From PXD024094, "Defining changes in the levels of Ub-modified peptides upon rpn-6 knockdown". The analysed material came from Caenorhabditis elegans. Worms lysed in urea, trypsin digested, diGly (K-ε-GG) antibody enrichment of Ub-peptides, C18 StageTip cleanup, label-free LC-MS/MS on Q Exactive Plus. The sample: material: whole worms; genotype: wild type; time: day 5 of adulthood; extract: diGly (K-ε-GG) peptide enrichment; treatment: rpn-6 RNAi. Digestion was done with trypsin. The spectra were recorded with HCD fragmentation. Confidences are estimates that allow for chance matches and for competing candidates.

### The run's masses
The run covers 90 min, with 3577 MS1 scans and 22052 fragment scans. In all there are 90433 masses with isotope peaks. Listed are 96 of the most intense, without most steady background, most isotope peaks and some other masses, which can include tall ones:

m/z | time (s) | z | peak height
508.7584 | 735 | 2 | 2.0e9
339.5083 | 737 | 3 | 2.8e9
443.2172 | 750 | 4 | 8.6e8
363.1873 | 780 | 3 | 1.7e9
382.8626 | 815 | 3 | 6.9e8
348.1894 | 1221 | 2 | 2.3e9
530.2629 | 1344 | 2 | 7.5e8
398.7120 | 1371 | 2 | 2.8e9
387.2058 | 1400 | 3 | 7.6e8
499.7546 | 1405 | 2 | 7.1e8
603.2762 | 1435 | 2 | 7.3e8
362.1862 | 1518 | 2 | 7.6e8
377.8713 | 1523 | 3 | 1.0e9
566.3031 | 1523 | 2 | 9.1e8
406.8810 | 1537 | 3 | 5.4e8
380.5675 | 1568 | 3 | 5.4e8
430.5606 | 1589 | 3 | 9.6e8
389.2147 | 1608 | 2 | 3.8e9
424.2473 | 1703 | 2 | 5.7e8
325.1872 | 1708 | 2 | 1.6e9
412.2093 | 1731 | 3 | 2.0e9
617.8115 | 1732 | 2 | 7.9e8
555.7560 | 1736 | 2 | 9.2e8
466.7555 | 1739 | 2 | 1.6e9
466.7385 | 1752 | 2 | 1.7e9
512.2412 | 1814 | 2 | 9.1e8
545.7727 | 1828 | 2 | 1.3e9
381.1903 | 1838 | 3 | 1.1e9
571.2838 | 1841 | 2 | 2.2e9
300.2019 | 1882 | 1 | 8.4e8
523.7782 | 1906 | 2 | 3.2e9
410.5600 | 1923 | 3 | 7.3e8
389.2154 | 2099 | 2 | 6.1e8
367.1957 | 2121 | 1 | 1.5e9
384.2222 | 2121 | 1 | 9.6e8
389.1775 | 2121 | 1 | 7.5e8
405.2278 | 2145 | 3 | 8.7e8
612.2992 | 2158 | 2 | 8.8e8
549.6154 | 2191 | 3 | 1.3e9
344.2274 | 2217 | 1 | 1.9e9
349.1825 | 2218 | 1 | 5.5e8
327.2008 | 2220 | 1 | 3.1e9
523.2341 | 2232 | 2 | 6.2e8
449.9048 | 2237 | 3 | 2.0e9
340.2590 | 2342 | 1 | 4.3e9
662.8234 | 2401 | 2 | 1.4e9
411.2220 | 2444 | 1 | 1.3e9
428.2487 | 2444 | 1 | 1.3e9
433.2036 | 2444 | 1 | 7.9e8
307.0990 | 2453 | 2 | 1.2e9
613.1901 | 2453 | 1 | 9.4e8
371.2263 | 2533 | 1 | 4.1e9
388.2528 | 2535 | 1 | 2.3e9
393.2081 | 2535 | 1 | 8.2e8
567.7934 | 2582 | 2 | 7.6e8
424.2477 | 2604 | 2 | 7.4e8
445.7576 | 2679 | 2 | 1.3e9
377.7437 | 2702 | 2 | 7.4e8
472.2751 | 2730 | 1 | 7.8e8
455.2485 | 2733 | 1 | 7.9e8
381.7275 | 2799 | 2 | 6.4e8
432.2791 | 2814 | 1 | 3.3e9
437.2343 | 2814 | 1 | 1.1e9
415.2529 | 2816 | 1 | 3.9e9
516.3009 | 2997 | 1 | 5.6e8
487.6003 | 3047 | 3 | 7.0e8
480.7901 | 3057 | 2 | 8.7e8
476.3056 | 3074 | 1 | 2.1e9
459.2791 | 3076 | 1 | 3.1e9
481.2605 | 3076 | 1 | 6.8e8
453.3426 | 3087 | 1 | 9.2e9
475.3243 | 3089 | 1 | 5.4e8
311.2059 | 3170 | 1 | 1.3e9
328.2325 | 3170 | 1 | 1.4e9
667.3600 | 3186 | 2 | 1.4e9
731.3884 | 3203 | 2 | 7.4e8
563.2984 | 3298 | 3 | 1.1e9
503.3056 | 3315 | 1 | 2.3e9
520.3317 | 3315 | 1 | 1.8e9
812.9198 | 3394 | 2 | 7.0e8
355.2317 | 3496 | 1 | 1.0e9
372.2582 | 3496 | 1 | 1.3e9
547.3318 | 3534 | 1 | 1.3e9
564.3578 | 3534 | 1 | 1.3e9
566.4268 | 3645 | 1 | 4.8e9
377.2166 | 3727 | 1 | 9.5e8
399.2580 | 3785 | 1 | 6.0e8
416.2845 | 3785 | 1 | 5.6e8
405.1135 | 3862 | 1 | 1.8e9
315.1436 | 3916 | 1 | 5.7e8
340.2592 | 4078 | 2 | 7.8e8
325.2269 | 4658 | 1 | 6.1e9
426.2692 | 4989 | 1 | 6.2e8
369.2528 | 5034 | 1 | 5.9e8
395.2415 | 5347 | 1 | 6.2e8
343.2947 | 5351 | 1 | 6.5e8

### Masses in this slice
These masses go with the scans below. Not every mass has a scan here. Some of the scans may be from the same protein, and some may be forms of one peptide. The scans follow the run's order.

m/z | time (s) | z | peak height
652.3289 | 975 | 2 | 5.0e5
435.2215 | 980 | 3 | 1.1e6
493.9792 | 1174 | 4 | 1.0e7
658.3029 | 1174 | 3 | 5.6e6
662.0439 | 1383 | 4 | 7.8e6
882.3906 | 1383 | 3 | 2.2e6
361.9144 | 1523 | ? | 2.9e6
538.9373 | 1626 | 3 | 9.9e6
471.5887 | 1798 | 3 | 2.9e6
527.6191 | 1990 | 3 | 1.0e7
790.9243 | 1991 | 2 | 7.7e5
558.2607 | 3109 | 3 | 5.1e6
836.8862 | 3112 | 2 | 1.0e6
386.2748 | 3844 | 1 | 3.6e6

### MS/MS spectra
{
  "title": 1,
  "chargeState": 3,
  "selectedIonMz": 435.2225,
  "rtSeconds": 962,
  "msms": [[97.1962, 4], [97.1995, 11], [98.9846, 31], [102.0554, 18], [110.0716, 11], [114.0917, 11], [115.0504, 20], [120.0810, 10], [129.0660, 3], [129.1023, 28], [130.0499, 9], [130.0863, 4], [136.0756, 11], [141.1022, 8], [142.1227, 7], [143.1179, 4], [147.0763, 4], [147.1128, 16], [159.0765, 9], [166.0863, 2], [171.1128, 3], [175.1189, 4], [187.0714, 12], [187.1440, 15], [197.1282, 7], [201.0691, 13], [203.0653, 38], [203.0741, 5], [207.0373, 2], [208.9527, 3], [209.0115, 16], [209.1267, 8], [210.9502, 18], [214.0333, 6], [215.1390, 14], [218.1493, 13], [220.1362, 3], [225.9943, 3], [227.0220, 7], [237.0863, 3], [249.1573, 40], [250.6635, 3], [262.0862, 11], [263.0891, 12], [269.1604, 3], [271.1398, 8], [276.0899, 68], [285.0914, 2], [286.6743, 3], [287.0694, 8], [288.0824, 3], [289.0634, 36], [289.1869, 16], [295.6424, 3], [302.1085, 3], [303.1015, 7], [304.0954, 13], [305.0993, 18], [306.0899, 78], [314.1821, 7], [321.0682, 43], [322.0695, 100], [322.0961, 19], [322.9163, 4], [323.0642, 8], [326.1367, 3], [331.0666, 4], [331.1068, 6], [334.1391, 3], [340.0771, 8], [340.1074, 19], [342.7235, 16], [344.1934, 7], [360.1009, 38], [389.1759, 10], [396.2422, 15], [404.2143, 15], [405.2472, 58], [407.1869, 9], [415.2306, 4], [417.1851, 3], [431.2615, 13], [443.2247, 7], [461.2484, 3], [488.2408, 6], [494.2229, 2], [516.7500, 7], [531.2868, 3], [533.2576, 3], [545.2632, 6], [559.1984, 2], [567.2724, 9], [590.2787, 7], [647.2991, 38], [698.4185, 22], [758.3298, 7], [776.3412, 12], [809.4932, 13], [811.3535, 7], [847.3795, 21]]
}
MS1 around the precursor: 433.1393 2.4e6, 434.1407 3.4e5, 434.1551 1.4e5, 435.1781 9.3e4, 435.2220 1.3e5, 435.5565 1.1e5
Matches: {"LTK(gg)AEGGEDAAK": "90%"}
Source protein: Proteasomal ubiquitin receptor ADRM1 homolog (rpn-13, Q09289)
Marked peaks:
147.11 → y1
218.15 → y2
289.19 → y3
404.21 → y4
533.26 → y5
590.28 → y6
295.64 → y6 2+
647.30 → y7
776.34 → y8
847.38 → y9
545.26 → y10 2+
215.14 → b2
129.10 → y1-H2O
130.09 → y1-NH3
758.33 → y8-H2O
197.13 → b2-H2O
220.14 → b3-H2O 2+
187.14 → a2
102.06 → imm E

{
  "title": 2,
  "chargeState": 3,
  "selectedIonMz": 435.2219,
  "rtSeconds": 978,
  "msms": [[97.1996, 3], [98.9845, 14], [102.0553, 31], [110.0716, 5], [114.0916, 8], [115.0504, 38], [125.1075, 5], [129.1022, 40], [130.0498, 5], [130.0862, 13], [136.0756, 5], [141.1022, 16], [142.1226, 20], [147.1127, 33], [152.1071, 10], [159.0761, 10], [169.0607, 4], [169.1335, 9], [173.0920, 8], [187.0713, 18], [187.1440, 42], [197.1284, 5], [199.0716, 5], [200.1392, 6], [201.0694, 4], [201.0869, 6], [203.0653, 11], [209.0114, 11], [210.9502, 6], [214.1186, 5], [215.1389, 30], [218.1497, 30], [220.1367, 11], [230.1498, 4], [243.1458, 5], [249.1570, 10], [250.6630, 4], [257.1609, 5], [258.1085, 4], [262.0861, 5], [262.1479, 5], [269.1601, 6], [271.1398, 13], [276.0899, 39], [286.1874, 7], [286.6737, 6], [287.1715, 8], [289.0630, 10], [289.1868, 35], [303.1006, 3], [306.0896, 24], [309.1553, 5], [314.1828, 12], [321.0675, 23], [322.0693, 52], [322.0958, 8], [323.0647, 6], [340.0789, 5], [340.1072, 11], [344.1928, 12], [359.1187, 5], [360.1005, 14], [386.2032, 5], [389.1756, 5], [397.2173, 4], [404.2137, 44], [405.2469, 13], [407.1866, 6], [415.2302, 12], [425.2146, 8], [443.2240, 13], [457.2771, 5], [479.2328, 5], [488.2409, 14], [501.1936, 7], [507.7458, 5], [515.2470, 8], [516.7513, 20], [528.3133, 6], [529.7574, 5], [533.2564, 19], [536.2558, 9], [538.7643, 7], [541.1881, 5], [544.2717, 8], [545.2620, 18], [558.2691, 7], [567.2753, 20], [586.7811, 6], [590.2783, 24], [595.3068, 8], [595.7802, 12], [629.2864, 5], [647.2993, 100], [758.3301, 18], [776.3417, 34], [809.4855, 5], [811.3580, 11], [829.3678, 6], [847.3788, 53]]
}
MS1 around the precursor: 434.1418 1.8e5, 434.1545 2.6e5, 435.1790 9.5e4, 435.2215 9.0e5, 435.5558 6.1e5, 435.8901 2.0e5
Same precursor as scan 1 and at about the same time. A modification may sit on another residue here, which would move the fragments between the two sites. Recurring here: scan 1's y2, y3, y4, y5, y6, y7, y8 and y9.
Matches: {"NLTKAEGGEDAAK": "99%"}
Source protein: Proteasomal ubiquitin receptor ADRM1 homolog (rpn-13, Q09289)
Marked peaks:
147.11 → y1
218.15 → y2
289.19 → y3
404.21 → y4
533.26 → y5
590.28 → y6
647.30 → y7
776.34 → y8
847.38 → y9
488.24 → y10 2+
538.76 → y11 2+
595.31 → y12 2+
457.28 → b4
528.31 → b5
386.20 → b8 2+
129.10 → y1-H2O
130.09 → y1-NH3
515.25 → y5-H2O
629.29 → y7-H2O
758.33 → y8-H2O
829.37 → y9-H2O
479.23 → y10-H2O 2+
529.76 → y11-H2O 2+
220.14 → b4-H2O 2+
200.14 → a2
258.11 → internal-AEG
359.12 → internal-GGED
102.06 → imm E

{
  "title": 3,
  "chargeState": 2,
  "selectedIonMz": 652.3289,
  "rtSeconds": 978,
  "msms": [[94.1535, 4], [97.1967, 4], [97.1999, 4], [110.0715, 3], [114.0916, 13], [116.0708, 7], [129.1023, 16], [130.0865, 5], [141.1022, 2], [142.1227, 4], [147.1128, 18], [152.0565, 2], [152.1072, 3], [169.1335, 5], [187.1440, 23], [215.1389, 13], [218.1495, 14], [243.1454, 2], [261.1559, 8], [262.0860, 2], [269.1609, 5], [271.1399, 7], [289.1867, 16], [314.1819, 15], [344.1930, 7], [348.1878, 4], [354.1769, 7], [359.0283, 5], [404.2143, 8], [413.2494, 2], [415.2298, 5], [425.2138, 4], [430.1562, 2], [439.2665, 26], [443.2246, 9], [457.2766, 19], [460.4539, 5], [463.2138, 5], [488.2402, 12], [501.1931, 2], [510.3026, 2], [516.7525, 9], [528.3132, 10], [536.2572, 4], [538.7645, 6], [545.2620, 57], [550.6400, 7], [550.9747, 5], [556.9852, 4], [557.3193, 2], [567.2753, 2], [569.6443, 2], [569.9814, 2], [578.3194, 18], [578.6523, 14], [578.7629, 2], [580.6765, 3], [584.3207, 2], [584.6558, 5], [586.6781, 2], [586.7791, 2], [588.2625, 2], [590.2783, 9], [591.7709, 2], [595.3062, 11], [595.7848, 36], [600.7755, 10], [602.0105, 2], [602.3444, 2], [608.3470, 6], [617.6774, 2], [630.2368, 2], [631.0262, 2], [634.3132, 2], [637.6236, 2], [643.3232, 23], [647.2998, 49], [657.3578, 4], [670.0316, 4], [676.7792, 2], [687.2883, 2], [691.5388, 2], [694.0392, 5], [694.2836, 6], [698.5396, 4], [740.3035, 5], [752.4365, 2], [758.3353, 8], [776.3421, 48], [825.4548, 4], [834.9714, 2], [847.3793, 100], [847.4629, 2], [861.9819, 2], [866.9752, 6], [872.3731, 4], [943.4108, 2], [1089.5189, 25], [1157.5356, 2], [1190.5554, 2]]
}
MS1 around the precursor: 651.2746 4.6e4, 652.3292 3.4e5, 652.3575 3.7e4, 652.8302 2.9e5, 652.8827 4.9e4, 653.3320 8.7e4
The same neutral mass as scan 1, in a different charge state and at about the same time. Shared peaks include scan 1's y2, y3, y4, y6, y7, y8, y9 and y10 2+.
Matches: {"LTK(gg)AEGGEDAAK": "99%"}
Source protein: Proteasomal ubiquitin receptor ADRM1 homolog (rpn-13, Q09289)
Marked peaks:
147.11 → y1
218.15 → y2
289.19 → y3
404.21 → y4
590.28 → y6
647.30 → y7
776.34 → y8
847.38 → y9
1089.52 → y10
545.26 → y10 2+
1190.56 → y11
595.78 → y11 2+
215.14 → b2
457.28 → b3
528.31 → b4
657.36 → b5
1157.54 → b11
129.10 → y1-H2O
130.09 → y1-NH3
758.34 → y8-H2O
536.26 → y10-H2O 2+
586.78 → y11-H2O 2+
439.27 → b3-H2O
510.30 → b4-H2O
187.14 → a2
643.32 → p-H2O 2+
314.18 → internal-K(gg)A
344.19 → internal-TK(gg)
415.23 → internal-TK(gg)A
425.21 → internal-K(gg)AE-H2O
443.22 → internal-K(gg)AE

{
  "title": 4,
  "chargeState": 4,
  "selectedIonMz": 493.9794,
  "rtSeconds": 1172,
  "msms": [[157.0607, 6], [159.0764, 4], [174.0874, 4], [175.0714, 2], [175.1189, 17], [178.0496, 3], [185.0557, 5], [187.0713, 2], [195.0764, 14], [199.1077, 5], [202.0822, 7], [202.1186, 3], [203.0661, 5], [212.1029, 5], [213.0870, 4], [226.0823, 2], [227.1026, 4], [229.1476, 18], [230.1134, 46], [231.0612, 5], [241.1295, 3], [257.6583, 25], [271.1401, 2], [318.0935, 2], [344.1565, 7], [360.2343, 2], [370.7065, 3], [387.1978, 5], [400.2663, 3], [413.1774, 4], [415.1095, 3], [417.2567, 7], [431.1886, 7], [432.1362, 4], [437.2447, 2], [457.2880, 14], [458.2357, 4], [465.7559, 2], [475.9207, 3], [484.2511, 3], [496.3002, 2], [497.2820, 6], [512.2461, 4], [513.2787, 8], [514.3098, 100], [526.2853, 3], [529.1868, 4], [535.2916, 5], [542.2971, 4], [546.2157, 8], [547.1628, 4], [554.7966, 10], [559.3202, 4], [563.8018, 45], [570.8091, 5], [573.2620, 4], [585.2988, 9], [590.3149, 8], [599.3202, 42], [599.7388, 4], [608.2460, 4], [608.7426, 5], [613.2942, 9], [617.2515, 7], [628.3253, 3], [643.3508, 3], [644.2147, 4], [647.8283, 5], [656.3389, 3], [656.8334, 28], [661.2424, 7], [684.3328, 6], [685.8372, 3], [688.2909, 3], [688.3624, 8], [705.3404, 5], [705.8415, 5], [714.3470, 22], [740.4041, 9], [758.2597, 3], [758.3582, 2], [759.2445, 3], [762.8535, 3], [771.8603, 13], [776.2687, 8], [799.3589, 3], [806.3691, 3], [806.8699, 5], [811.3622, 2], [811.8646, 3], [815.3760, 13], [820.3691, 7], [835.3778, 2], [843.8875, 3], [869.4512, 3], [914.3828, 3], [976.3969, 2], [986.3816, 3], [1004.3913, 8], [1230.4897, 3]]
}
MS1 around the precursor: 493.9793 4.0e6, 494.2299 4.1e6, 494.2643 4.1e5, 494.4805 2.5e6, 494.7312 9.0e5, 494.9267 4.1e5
Matches: {"TQNSDDDATREPEPK(gg)R": "99%"}
Source protein: Proteasomal ubiquitin receptor ADRM1 homolog (rpn-13, Q09289)
Marked peaks:
175.12 → y1
417.26 → y2
514.31 → y3
257.66 → y3 2+
643.35 → y4
740.40 → y5
370.71 → y5 2+
869.45 → y6
513.28 → y7 2+
563.80 → y8 2+
599.32 → y9 2+
656.83 → y10 2+
714.35 → y11 2+
771.86 → y12 2+
815.38 → y13 2+
230.11 → b2
344.16 → b3
431.19 → b4
546.22 → b5
661.24 → b6
776.27 → b7
617.25 → b11 2+
496.30 → y3-H2O
497.28 → y3-NH3
554.80 → y8-H2O 2+
590.31 → y9-H2O 2+
647.83 → y10-H2O 2+
705.34 → y11-H2O 2+
762.85 → y12-H2O 2+
806.37 → y13-H2O 2+
806.87 → y13-NH3 2+
212.10 → b2-H2O
213.09 → b2-NH3
413.18 → b4-H2O
529.19 → b5-NH3
644.21 → b6-NH3
758.26 → b7-H2O
759.24 → b7-NH3
608.25 → b11-H2O 2+
608.74 → b11-NH3 2+
202.12 → a2
159.08 → internal-DA-CO
174.09 → internal-NS-CO
175.07 → internal-SD-CO
185.06 → internal-SD-H2O
187.07 → internal-DA
199.11 → internal-EP-CO
202.08 → internal-NS
203.07 → internal-SD
227.10 → internal-EP
231.06 → internal-DD
318.09 → internal-SDD
387.20 → internal-TRE
432.14 → internal-NSDD
458.24 → internal-ATRE
484.25 → internal-TREP
512.25 → internal-REPE
705.84 → y11-H2O 2+ 13C

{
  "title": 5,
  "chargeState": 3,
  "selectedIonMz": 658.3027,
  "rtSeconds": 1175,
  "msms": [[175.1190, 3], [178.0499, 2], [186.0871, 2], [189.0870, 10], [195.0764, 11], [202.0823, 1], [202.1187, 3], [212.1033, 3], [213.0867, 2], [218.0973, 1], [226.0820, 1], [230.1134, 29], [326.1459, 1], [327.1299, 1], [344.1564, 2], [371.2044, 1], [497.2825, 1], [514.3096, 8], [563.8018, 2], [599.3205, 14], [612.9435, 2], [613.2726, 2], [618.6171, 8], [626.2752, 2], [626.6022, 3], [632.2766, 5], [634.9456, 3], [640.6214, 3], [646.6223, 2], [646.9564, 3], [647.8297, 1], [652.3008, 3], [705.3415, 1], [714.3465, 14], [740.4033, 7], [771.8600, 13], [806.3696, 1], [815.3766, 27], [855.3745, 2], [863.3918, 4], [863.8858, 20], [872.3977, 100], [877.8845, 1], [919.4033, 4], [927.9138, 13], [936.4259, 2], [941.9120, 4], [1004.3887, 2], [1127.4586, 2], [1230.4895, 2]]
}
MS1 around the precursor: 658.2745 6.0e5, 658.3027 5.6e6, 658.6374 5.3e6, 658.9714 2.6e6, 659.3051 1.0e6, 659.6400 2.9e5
The same neutral mass as scan 4, in a different charge state and at about the same time. Recurring here: that scan's y1, y3, y5, y8 2+, y9 2+, y11 2+, y12 2+ and y13 2+.
Matches: {"TQNSDDDATREPEPK(gg)R": "99%"}
Source protein: Proteasomal ubiquitin receptor ADRM1 homolog (rpn-13, Q09289)
Marked peaks:
175.12 → y1
514.31 → y3
740.40 → y5
563.80 → y8 2+
599.32 → y9 2+
714.35 → y11 2+
771.86 → y12 2+
815.38 → y13 2+
872.40 → y14 2+
936.43 → y15 2+
230.11 → b2
344.16 → b3
497.28 → y3-NH3
647.83 → y10-H2O 2+
705.34 → y11-H2O 2+
806.37 → y13-H2O 2+
863.39 → y14-H2O 2+
863.89 → y14-NH3 2+
927.91 → y15-NH3 2+
212.10 → b2-H2O
213.09 → b2-NH3
326.15 → b3-H2O
327.13 → b3-NH3
202.12 → a2
652.30 → p-H2O 3+
202.08 → internal-NS

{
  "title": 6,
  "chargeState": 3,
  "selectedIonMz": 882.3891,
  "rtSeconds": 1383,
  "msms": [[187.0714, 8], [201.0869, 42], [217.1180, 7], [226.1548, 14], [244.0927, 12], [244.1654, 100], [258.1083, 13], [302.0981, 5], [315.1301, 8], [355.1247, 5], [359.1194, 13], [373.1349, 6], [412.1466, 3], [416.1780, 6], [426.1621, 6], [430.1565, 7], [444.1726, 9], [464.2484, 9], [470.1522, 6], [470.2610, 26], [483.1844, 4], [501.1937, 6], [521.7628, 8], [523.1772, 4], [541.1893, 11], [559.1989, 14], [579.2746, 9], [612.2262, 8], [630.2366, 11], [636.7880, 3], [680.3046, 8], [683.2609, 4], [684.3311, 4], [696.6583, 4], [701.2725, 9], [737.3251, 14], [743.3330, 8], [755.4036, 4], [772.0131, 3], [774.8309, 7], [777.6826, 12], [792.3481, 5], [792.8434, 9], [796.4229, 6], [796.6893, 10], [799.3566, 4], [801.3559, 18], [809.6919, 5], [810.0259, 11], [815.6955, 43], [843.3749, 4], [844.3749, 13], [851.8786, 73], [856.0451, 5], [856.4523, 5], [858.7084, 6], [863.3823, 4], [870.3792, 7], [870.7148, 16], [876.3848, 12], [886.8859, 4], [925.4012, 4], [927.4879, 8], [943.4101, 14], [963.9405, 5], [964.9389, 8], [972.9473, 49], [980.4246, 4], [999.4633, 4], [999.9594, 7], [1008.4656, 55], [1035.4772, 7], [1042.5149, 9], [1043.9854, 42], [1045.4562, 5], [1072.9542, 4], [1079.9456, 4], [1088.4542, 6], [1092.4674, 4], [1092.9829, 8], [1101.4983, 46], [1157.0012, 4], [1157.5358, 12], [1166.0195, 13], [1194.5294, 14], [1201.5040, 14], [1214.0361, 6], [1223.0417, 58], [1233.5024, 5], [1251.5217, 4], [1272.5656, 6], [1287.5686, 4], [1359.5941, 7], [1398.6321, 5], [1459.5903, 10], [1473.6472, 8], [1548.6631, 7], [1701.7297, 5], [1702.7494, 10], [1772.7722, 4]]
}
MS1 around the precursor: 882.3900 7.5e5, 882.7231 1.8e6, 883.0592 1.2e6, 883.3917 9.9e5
Matches: {"AEGGEDAAK(gg)TQNSDDDATREPEPK": "99%"}
Source protein: Proteasomal ubiquitin receptor ADRM1 homolog (rpn-13, Q09289)
Marked peaks:
244.17 → y2
470.26 → y4
755.40 → y6
856.45 → y7
927.49 → y8
464.25 → y8 2+
1042.51 → y9
521.76 → y9 2+
1157.54 → y10
579.27 → y10 2+
1272.57 → y11
636.79 → y11 2+
1359.59 → y12
680.30 → y12 2+
1473.65 → y13
737.33 → y13 2+
801.36 → y14 2+
1702.75 → y15
851.88 → y15 2+
972.95 → y16 2+
1008.47 → y17 2+
1043.99 → y18 2+
1101.50 → y19 2+
1166.02 → y20 2+
1194.53 → y21 2+
796.69 → y21 3+
1223.04 → y22 2+
815.70 → y22 3+
1287.57 → y23 2+
858.71 → y23 3+
201.09 → b2
258.11 → b3
315.13 → b4
444.17 → b5
559.20 → b6
630.24 → b7
701.27 → b8
943.41 → b9
1088.45 → b20 2+
1201.50 → b22 2+
226.15 → y2-H2O
792.35 → y14-H2O 2+
792.84 → y14-NH3 2+
963.94 → y16-H2O 2+
999.46 → y17-H2O 2+
999.96 → y17-NH3 2+
1035.48 → y18-NH3 2+
1092.98 → y19-NH3 2+
1214.04 → y22-H2O 2+
426.16 → b5-H2O
541.19 → b6-H2O
612.23 → b7-H2O
683.26 → b8-H2O
925.40 → b9-H2O
1079.95 → b20-NH3 2+
416.18 → a5
876.38 → p-H2O 3+
187.07 → internal-EG
244.09 → internal-EGG
302.10 → internal-GED
359.12 → internal-GGED
373.13 → internal-EGGE

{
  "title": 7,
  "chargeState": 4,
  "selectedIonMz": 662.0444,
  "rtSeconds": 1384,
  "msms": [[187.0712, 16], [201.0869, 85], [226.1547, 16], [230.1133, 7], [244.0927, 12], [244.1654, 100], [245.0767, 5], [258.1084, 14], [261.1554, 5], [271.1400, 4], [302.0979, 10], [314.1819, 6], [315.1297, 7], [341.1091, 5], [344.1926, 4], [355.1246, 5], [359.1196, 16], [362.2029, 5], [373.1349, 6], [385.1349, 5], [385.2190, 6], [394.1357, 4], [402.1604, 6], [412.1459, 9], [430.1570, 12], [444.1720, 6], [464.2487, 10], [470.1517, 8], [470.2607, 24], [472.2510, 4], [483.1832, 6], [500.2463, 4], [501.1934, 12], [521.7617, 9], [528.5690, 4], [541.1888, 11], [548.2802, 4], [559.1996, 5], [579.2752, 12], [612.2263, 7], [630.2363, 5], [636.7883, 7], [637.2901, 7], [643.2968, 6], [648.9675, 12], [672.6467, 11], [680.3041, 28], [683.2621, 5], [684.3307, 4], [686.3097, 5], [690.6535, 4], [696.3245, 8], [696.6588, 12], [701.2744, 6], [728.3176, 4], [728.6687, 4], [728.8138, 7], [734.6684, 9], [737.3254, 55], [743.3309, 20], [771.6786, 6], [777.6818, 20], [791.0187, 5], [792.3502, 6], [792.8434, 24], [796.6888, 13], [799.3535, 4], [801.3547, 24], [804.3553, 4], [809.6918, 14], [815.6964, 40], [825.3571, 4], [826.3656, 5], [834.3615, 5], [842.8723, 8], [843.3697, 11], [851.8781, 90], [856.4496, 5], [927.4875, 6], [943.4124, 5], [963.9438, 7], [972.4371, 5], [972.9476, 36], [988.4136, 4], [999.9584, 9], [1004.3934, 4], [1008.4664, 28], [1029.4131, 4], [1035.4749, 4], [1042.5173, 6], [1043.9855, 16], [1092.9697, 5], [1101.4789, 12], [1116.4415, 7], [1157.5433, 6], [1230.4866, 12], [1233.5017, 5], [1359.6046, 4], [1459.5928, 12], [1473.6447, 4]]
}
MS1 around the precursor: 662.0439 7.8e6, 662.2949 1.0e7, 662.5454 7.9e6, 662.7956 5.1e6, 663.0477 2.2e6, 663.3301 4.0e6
The same neutral mass as scan 6, at another charge and at about the same time. Recurring here: scan 6's y13 2+, y14 2+, y15 2+, y16 2+, y17 2+, y18 2+, y21 3+ and y22 3+.
Matches: {"AEGGEDAAK(gg)TQNSDDDATREPEPK": "99%"}
Source protein: Proteasomal ubiquitin receptor ADRM1 homolog (rpn-13, Q09289)
Marked peaks:
244.17 → y2
470.26 → y4
856.45 → y7
927.49 → y8
464.25 → y8 2+
1042.52 → y9
521.76 → y9 2+
1157.54 → y10
579.28 → y10 2+
636.79 → y11 2+
1359.60 → y12
680.30 → y12 2+
1473.64 → y13
737.33 → y13 2+
801.35 → y14 2+
851.88 → y15 2+
972.95 → y16 2+
648.97 → y16 3+
1008.47 → y17 2+
672.65 → y17 3+
1043.99 → y18 2+
696.32 → y18 3+
734.67 → y19 3+
777.68 → y20 3+
796.69 → y21 3+
815.70 → y22 3+
201.09 → b2
258.11 → b3
315.13 → b4
444.17 → b5
559.20 → b6
630.24 → b7
701.27 → b8
943.41 → b9
226.15 → y2-H2O
728.32 → y13-H2O 2+
728.81 → y13-NH3 2+
792.35 → y14-H2O 2+
792.84 → y14-NH3 2+
842.87 → y15-H2O 2+
843.37 → y15-NH3 2+
963.94 → y16-H2O 2+
999.96 → y17-NH3 2+
1035.47 → y18-NH3 2+
541.19 → b6-H2O
612.23 → b7-H2O
683.26 → b8-H2O
230.11 → a3
187.07 → internal-EG
244.09 → internal-EGG
245.08 → internal-ED
302.10 → internal-GED
314.18 → internal-AK(gg)
344.19 → internal-K(gg)T
359.12 → internal-GGED
373.13 → internal-EGGE
385.22 → internal-AAK(gg)
472.25 → internal-K(gg)TQ
500.25 → internal-DAAK(gg)
637.29 → y11 2+ 13C
696.66 → y18 3+ 13C

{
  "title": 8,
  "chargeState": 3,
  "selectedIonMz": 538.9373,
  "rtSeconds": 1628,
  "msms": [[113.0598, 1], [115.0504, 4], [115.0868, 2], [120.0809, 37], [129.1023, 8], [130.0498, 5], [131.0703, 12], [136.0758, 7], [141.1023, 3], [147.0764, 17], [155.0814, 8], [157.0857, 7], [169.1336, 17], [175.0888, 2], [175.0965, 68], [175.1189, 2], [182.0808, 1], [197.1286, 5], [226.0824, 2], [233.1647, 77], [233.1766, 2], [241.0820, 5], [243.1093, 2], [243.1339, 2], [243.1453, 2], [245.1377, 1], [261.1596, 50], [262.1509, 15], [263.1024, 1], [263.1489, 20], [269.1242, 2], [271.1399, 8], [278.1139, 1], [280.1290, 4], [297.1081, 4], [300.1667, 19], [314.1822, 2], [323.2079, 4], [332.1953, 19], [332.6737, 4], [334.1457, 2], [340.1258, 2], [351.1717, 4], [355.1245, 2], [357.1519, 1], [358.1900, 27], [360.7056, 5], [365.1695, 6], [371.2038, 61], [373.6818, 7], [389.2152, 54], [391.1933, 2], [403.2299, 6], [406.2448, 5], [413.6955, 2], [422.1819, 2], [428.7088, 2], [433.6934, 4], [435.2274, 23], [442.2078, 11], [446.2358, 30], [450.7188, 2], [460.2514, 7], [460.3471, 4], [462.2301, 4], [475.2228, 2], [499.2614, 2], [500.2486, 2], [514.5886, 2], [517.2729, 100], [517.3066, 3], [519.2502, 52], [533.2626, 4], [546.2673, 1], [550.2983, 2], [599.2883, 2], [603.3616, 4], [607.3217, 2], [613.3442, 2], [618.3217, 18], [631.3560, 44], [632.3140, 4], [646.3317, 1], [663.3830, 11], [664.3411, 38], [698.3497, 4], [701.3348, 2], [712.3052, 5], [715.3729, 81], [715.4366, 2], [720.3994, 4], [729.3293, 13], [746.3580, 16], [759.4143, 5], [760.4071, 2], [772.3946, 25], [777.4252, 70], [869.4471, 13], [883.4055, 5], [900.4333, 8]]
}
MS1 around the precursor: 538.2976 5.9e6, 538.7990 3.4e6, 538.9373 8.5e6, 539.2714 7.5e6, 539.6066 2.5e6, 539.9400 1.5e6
Matches: {"FK(gg)QNNPGPVGAESR": "99%"}
Source protein: ENTH domain-containing protein (epn-1, Q9BI71)
Marked peaks:
175.12 → y1
262.15 → y2
391.19 → y3
462.23 → y4
519.25 → y5
618.32 → y6
715.37 → y7
358.19 → y7 2+
772.39 → y8
869.45 → y9
435.23 → y9 2+
632.31 → b4
746.36 → b5
373.68 → b5 2+
900.43 → b7
450.72 → b7 2+
698.35 → y7-NH3
729.33 → b5-NH3
365.17 → b5-NH3 2+
413.70 → b6-NH3 2+
883.41 → b7-NH3
442.21 → b7-NH3 2+
533.26 → p-NH3 3+
269.12 → internal-NPG
357.15 → internal-QNN
599.29 → internal-K(gg)QNN
120.08 → imm F

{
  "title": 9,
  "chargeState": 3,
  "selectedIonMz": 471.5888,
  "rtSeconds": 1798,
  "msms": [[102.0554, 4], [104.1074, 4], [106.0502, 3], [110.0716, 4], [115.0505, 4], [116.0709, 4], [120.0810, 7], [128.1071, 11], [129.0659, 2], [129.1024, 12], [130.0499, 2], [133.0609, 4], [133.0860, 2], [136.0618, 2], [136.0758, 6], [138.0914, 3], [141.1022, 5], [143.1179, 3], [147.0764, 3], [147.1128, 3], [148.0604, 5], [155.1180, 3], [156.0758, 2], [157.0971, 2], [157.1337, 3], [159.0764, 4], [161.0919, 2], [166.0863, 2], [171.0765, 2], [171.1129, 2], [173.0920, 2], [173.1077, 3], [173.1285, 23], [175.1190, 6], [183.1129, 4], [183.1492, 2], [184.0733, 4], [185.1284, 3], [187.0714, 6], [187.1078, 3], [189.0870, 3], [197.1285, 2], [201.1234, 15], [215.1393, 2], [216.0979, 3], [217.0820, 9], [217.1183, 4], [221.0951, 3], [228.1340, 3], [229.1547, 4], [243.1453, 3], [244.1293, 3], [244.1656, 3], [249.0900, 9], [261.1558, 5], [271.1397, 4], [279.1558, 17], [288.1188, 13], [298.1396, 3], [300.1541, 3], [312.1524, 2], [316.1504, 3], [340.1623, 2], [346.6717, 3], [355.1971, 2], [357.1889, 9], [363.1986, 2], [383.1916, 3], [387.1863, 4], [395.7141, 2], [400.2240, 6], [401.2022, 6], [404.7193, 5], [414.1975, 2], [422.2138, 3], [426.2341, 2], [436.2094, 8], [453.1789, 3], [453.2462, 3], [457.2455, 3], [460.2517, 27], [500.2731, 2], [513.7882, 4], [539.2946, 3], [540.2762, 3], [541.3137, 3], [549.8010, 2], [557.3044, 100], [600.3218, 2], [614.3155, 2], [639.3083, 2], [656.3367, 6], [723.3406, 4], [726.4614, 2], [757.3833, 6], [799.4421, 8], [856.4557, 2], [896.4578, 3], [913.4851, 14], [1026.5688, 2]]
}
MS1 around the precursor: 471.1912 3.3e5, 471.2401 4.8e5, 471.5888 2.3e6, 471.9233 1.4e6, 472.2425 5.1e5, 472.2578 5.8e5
Matches: {"VTDALNK(gg)PPTSR": "99%"}
Source protein: Proteasomal ubiquitin receptor ADRM1 homolog (rpn-13, Q09289)
Marked peaks:
175.12 → y1
363.20 → y3
460.25 → y4
557.30 → y5
279.16 → y5 2+
799.44 → y6
400.22 → y6 2+
913.49 → y7
457.25 → y7 2+
1026.57 → y8
513.79 → y8 2+
201.12 → b2
316.15 → b3
387.19 → b4
500.27 → b5
614.32 → b6
856.46 → b7
539.29 → y5-H2O
540.28 → y5-NH3
896.46 → y7-NH3
183.11 → b2-H2O
298.14 → b3-H2O
173.13 → a2
157.13 → internal-AL-CO
159.08 → internal-DA-CO
161.09 → internal-TS-CO
171.08 → internal-TS-H2O
185.13 → internal-AL
187.07 → internal-DA
189.09 → internal-TS
217.08 → internal-TD
228.13 → internal-LN
288.12 → internal-TDA
300.15 → internal-DAL
357.19 → internal-NK(gg)
383.19 → internal-PPTS
401.20 → internal-TDAL
414.20 → internal-DALN

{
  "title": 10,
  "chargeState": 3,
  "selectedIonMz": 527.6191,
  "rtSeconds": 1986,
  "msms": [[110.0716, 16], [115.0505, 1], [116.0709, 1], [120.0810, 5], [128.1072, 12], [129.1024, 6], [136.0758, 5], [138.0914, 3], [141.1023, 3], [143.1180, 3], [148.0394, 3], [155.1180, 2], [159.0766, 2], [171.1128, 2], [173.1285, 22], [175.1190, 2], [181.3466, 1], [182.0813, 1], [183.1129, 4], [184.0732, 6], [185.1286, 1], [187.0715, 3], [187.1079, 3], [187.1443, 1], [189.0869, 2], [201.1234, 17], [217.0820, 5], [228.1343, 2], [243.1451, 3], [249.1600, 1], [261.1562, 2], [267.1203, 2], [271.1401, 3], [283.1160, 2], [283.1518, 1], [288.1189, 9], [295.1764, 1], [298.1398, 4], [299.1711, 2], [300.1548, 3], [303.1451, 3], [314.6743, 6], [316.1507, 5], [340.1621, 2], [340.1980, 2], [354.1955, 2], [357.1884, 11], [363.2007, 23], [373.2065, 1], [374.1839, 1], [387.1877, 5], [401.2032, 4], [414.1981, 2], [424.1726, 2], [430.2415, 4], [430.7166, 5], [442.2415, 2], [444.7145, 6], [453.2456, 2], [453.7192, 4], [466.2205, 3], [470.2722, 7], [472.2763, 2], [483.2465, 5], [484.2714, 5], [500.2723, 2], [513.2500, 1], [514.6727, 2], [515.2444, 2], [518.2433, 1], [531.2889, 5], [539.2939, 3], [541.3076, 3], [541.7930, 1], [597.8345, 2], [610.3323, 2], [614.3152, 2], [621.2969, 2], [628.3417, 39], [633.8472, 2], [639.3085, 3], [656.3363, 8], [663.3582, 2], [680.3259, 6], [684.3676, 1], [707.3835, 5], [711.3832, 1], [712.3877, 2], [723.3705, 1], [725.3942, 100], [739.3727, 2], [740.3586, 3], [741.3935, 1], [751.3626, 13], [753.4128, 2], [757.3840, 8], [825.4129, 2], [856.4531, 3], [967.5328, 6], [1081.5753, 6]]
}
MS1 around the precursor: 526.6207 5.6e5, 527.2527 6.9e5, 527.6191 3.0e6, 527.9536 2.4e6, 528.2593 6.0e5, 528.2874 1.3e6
Compared with scan 9, this peptide measures about 168.09 Da heavier. The peaks in common include that scan's b2, b3, b4, b5, b6 and b7. Shifted by that mass, divided by the ion's charge: that scan's y3 to 531.29 (y5 here), y4 to 628.34 (y6 here), y5 to 725.39 (y7 here), y5 2+ to 363.20 (y7 2+ here), y6 to 967.53 (y8 here).
Matches: {"VTDALNK(gg)PPTSRPA": "99%"}
Source protein: Proteasomal ubiquitin receptor ADRM1 homolog (rpn-13, Q09289)
Marked peaks:
187.11 → y2
430.24 → y4
531.29 → y5
628.34 → y6
314.67 → y6 2+
725.39 → y7
363.20 → y7 2+
967.53 → y8
484.27 → y8 2+
1081.58 → y9
597.83 → y10 2+
741.39 → y13 2+
201.12 → b2
316.15 → b3
387.19 → b4
500.27 → b5
614.32 → b6
856.45 → b7
610.33 → y6-H2O
707.38 → y7-H2O
354.20 → y7-H2O 2+
183.11 → b2-H2O
298.14 → b3-H2O
173.13 → a2
472.28 → a5
159.08 → internal-DA-CO
185.13 → internal-AL
187.07 → internal-DA
189.09 → internal-TS
217.08 → internal-TD
228.13 → internal-LN
288.12 → internal-TDA
299.17 → internal-ALN
300.15 → internal-DAL
340.20 → internal-K(gg)P
357.19 → internal-NK(gg)
401.20 → internal-TDAL
414.20 → internal-DALN
442.24 → internal-PTSR
470.27 → internal-LNK(gg)
539.29 → internal-PPTSR
541.31 → internal-ALNK(gg)

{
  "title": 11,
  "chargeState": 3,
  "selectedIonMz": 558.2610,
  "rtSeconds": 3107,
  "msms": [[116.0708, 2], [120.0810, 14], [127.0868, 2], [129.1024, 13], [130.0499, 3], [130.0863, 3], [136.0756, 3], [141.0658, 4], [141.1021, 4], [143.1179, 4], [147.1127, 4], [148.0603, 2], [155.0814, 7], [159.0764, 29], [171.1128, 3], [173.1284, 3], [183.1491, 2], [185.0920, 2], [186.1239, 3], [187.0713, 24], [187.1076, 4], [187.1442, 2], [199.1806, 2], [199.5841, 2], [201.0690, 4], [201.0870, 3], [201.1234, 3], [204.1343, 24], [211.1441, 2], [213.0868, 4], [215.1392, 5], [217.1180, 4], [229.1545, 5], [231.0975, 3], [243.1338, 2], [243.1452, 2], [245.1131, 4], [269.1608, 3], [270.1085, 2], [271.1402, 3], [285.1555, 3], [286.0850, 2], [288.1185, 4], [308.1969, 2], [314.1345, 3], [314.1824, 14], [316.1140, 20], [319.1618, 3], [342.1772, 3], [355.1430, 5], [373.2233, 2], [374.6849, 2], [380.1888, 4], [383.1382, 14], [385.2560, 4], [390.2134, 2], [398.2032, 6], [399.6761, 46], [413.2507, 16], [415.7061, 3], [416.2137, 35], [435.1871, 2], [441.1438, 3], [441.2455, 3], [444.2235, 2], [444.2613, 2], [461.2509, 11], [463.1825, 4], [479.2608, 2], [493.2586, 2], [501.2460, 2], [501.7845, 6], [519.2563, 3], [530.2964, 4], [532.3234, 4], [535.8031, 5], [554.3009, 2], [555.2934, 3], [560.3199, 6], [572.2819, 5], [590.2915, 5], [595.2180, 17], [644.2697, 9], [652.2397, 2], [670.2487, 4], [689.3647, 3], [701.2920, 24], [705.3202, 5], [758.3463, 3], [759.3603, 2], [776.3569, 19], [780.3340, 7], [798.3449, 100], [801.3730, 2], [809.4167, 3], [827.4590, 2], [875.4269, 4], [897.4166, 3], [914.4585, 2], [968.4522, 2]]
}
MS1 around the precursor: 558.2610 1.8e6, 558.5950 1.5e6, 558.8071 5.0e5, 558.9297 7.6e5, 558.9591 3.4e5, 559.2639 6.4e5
Matches: {"DAEFK(gg)AVPGC(nem)PDGK": "99%"}
Source protein: Proteasomal ubiquitin receptor ADRM1 homolog (rpn-13, Q09289)
Marked peaks:
147.11 → y1
204.13 → y2
319.16 → y3
416.21 → y4
644.27 → y5
701.29 → y6
798.34 → y7
399.68 → y7 2+
897.42 → y8
968.45 → y9
187.07 → b2
316.11 → b3
463.18 → b4
705.32 → b5
776.36 → b6
875.43 → b7
129.10 → y1-H2O
130.09 → y1-NH3
186.12 → y2-H2O
187.11 → y2-NH3
398.20 → y4-H2O
780.33 → y7-H2O
758.35 → b6-H2O
159.08 → a2
288.12 → a3
435.19 → a4
127.09 → internal-PG-CO
143.12 → internal-AV-CO
155.08 → internal-PG
171.11 → internal-AV
185.09 → internal-PD-CO
201.09 → internal-AE
213.09 → internal-PD
270.11 → internal-PDG
286.09 → internal-GC(nem)
314.18 → internal-K(gg)A
383.14 → internal-PGC(nem)
390.21 → internal-FK(gg)
413.25 → internal-K(gg)AV
441.14 → internal-C(nem)PD
461.25 → internal-FK(gg)A
501.25 → internal-EFK(gg)-H2O
519.26 → internal-EFK(gg)
560.32 → internal-FK(gg)AV
590.29 → internal-AEFK(gg)
595.22 → internal-PGC(nem)PD
652.24 → internal-PGC(nem)PDG
120.08 → imm F

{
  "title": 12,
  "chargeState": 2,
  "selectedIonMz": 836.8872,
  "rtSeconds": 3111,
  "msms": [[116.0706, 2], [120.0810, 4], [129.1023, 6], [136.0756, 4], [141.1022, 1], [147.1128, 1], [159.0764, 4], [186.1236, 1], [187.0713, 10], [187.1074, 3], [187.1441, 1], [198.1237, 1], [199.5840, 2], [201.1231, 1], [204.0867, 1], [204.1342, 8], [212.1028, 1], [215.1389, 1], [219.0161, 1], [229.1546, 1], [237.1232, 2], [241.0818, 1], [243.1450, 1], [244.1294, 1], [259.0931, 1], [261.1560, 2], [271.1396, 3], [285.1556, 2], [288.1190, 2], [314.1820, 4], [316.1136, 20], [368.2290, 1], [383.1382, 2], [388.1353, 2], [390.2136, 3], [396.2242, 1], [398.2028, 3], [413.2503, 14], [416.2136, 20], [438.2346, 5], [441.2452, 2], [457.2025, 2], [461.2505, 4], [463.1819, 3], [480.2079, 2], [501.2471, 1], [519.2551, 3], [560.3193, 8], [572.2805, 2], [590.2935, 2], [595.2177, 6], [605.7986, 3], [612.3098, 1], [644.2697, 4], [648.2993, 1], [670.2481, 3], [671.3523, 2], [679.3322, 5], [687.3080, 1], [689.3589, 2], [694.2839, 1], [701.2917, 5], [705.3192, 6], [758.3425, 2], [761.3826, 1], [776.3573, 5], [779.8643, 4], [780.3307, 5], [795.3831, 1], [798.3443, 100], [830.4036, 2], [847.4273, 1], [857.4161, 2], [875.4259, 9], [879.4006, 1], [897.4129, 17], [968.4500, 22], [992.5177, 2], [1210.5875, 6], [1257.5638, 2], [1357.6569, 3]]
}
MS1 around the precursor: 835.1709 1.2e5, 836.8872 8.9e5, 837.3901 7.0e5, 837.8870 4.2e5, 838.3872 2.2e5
Same neutral mass as scan 11, at another charge and at about the same time. The peaks in common include scan 11's y1, y2, y4, y5, y6, y7, y8 and y9.
Matches: {"DAEFK(gg)AVPGC(nem)PDGK": "99%"}
Source protein: Proteasomal ubiquitin receptor ADRM1 homolog (rpn-13, Q09289)
Marked peaks:
147.11 → y1
204.13 → y2
416.21 → y4
644.27 → y5
701.29 → y6
798.34 → y7
897.41 → y8
968.45 → y9
1210.59 → y10
605.80 → y10 2+
1357.66 → y11
679.33 → y11 2+
187.07 → b2
316.11 → b3
463.18 → b4
705.32 → b5
776.36 → b6
875.43 → b7
1257.56 → b10
129.10 → y1-H2O
186.12 → y2-H2O
187.11 → y2-NH3
398.20 → y4-H2O
780.33 → y7-H2O
879.40 → y8-H2O
687.31 → b5-H2O
758.34 → b6-H2O
857.42 → b7-H2O
159.08 → a2
288.12 → a3
847.43 → a7
314.18 → internal-K(gg)A
383.14 → internal-PGC(nem)
390.21 → internal-FK(gg)
413.25 → internal-K(gg)AV
461.25 → internal-FK(gg)A
501.25 → internal-EFK(gg)-H2O
519.26 → internal-EFK(gg)
560.32 → internal-FK(gg)AV
590.29 → internal-AEFK(gg)
595.22 → internal-PGC(nem)PD
120.08 → imm F

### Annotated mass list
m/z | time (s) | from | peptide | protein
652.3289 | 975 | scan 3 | LTK(gg)AEGGEDAAK | rpn-13
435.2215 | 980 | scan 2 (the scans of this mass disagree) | NLTKAEGGEDAAK | rpn-13
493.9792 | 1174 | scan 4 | TQNSDDDATREPEPK(gg)R | rpn-13
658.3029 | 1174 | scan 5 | TQNSDDDATREPEPK(gg)R | rpn-13
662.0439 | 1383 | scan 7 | AEGGEDAAK(gg)TQNSDDDATREPEPK | rpn-13
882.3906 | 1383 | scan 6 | AEGGEDAAK(gg)TQNSDDDATREPEPK | rpn-13
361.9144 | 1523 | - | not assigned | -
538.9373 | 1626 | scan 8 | FK(gg)QNNPGPVGAESR | epn-1
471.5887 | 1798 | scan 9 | VTDALNK(gg)PPTSR | rpn-13
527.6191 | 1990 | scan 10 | VTDALNK(gg)PPTSRPA | rpn-13
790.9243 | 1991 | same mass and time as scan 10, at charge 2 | VTDALNK(gg)PPTSRPA | rpn-13
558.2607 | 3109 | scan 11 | DAEFK(gg)AVPGC(nem)PDGK | rpn-13
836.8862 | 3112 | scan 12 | DAEFK(gg)AVPGC(nem)PDGK | rpn-13
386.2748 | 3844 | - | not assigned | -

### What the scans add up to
- Scans 1, 2, 3, 4, 5, 6, 7, 9, 10, 11 and 12: 7 peptides of Proteasomal ubiquitin receptor ADRM1 homolog (rpn-13, Q09289). These scans cover residues 80-93, 124-137 and 335-363 of its 374 residues.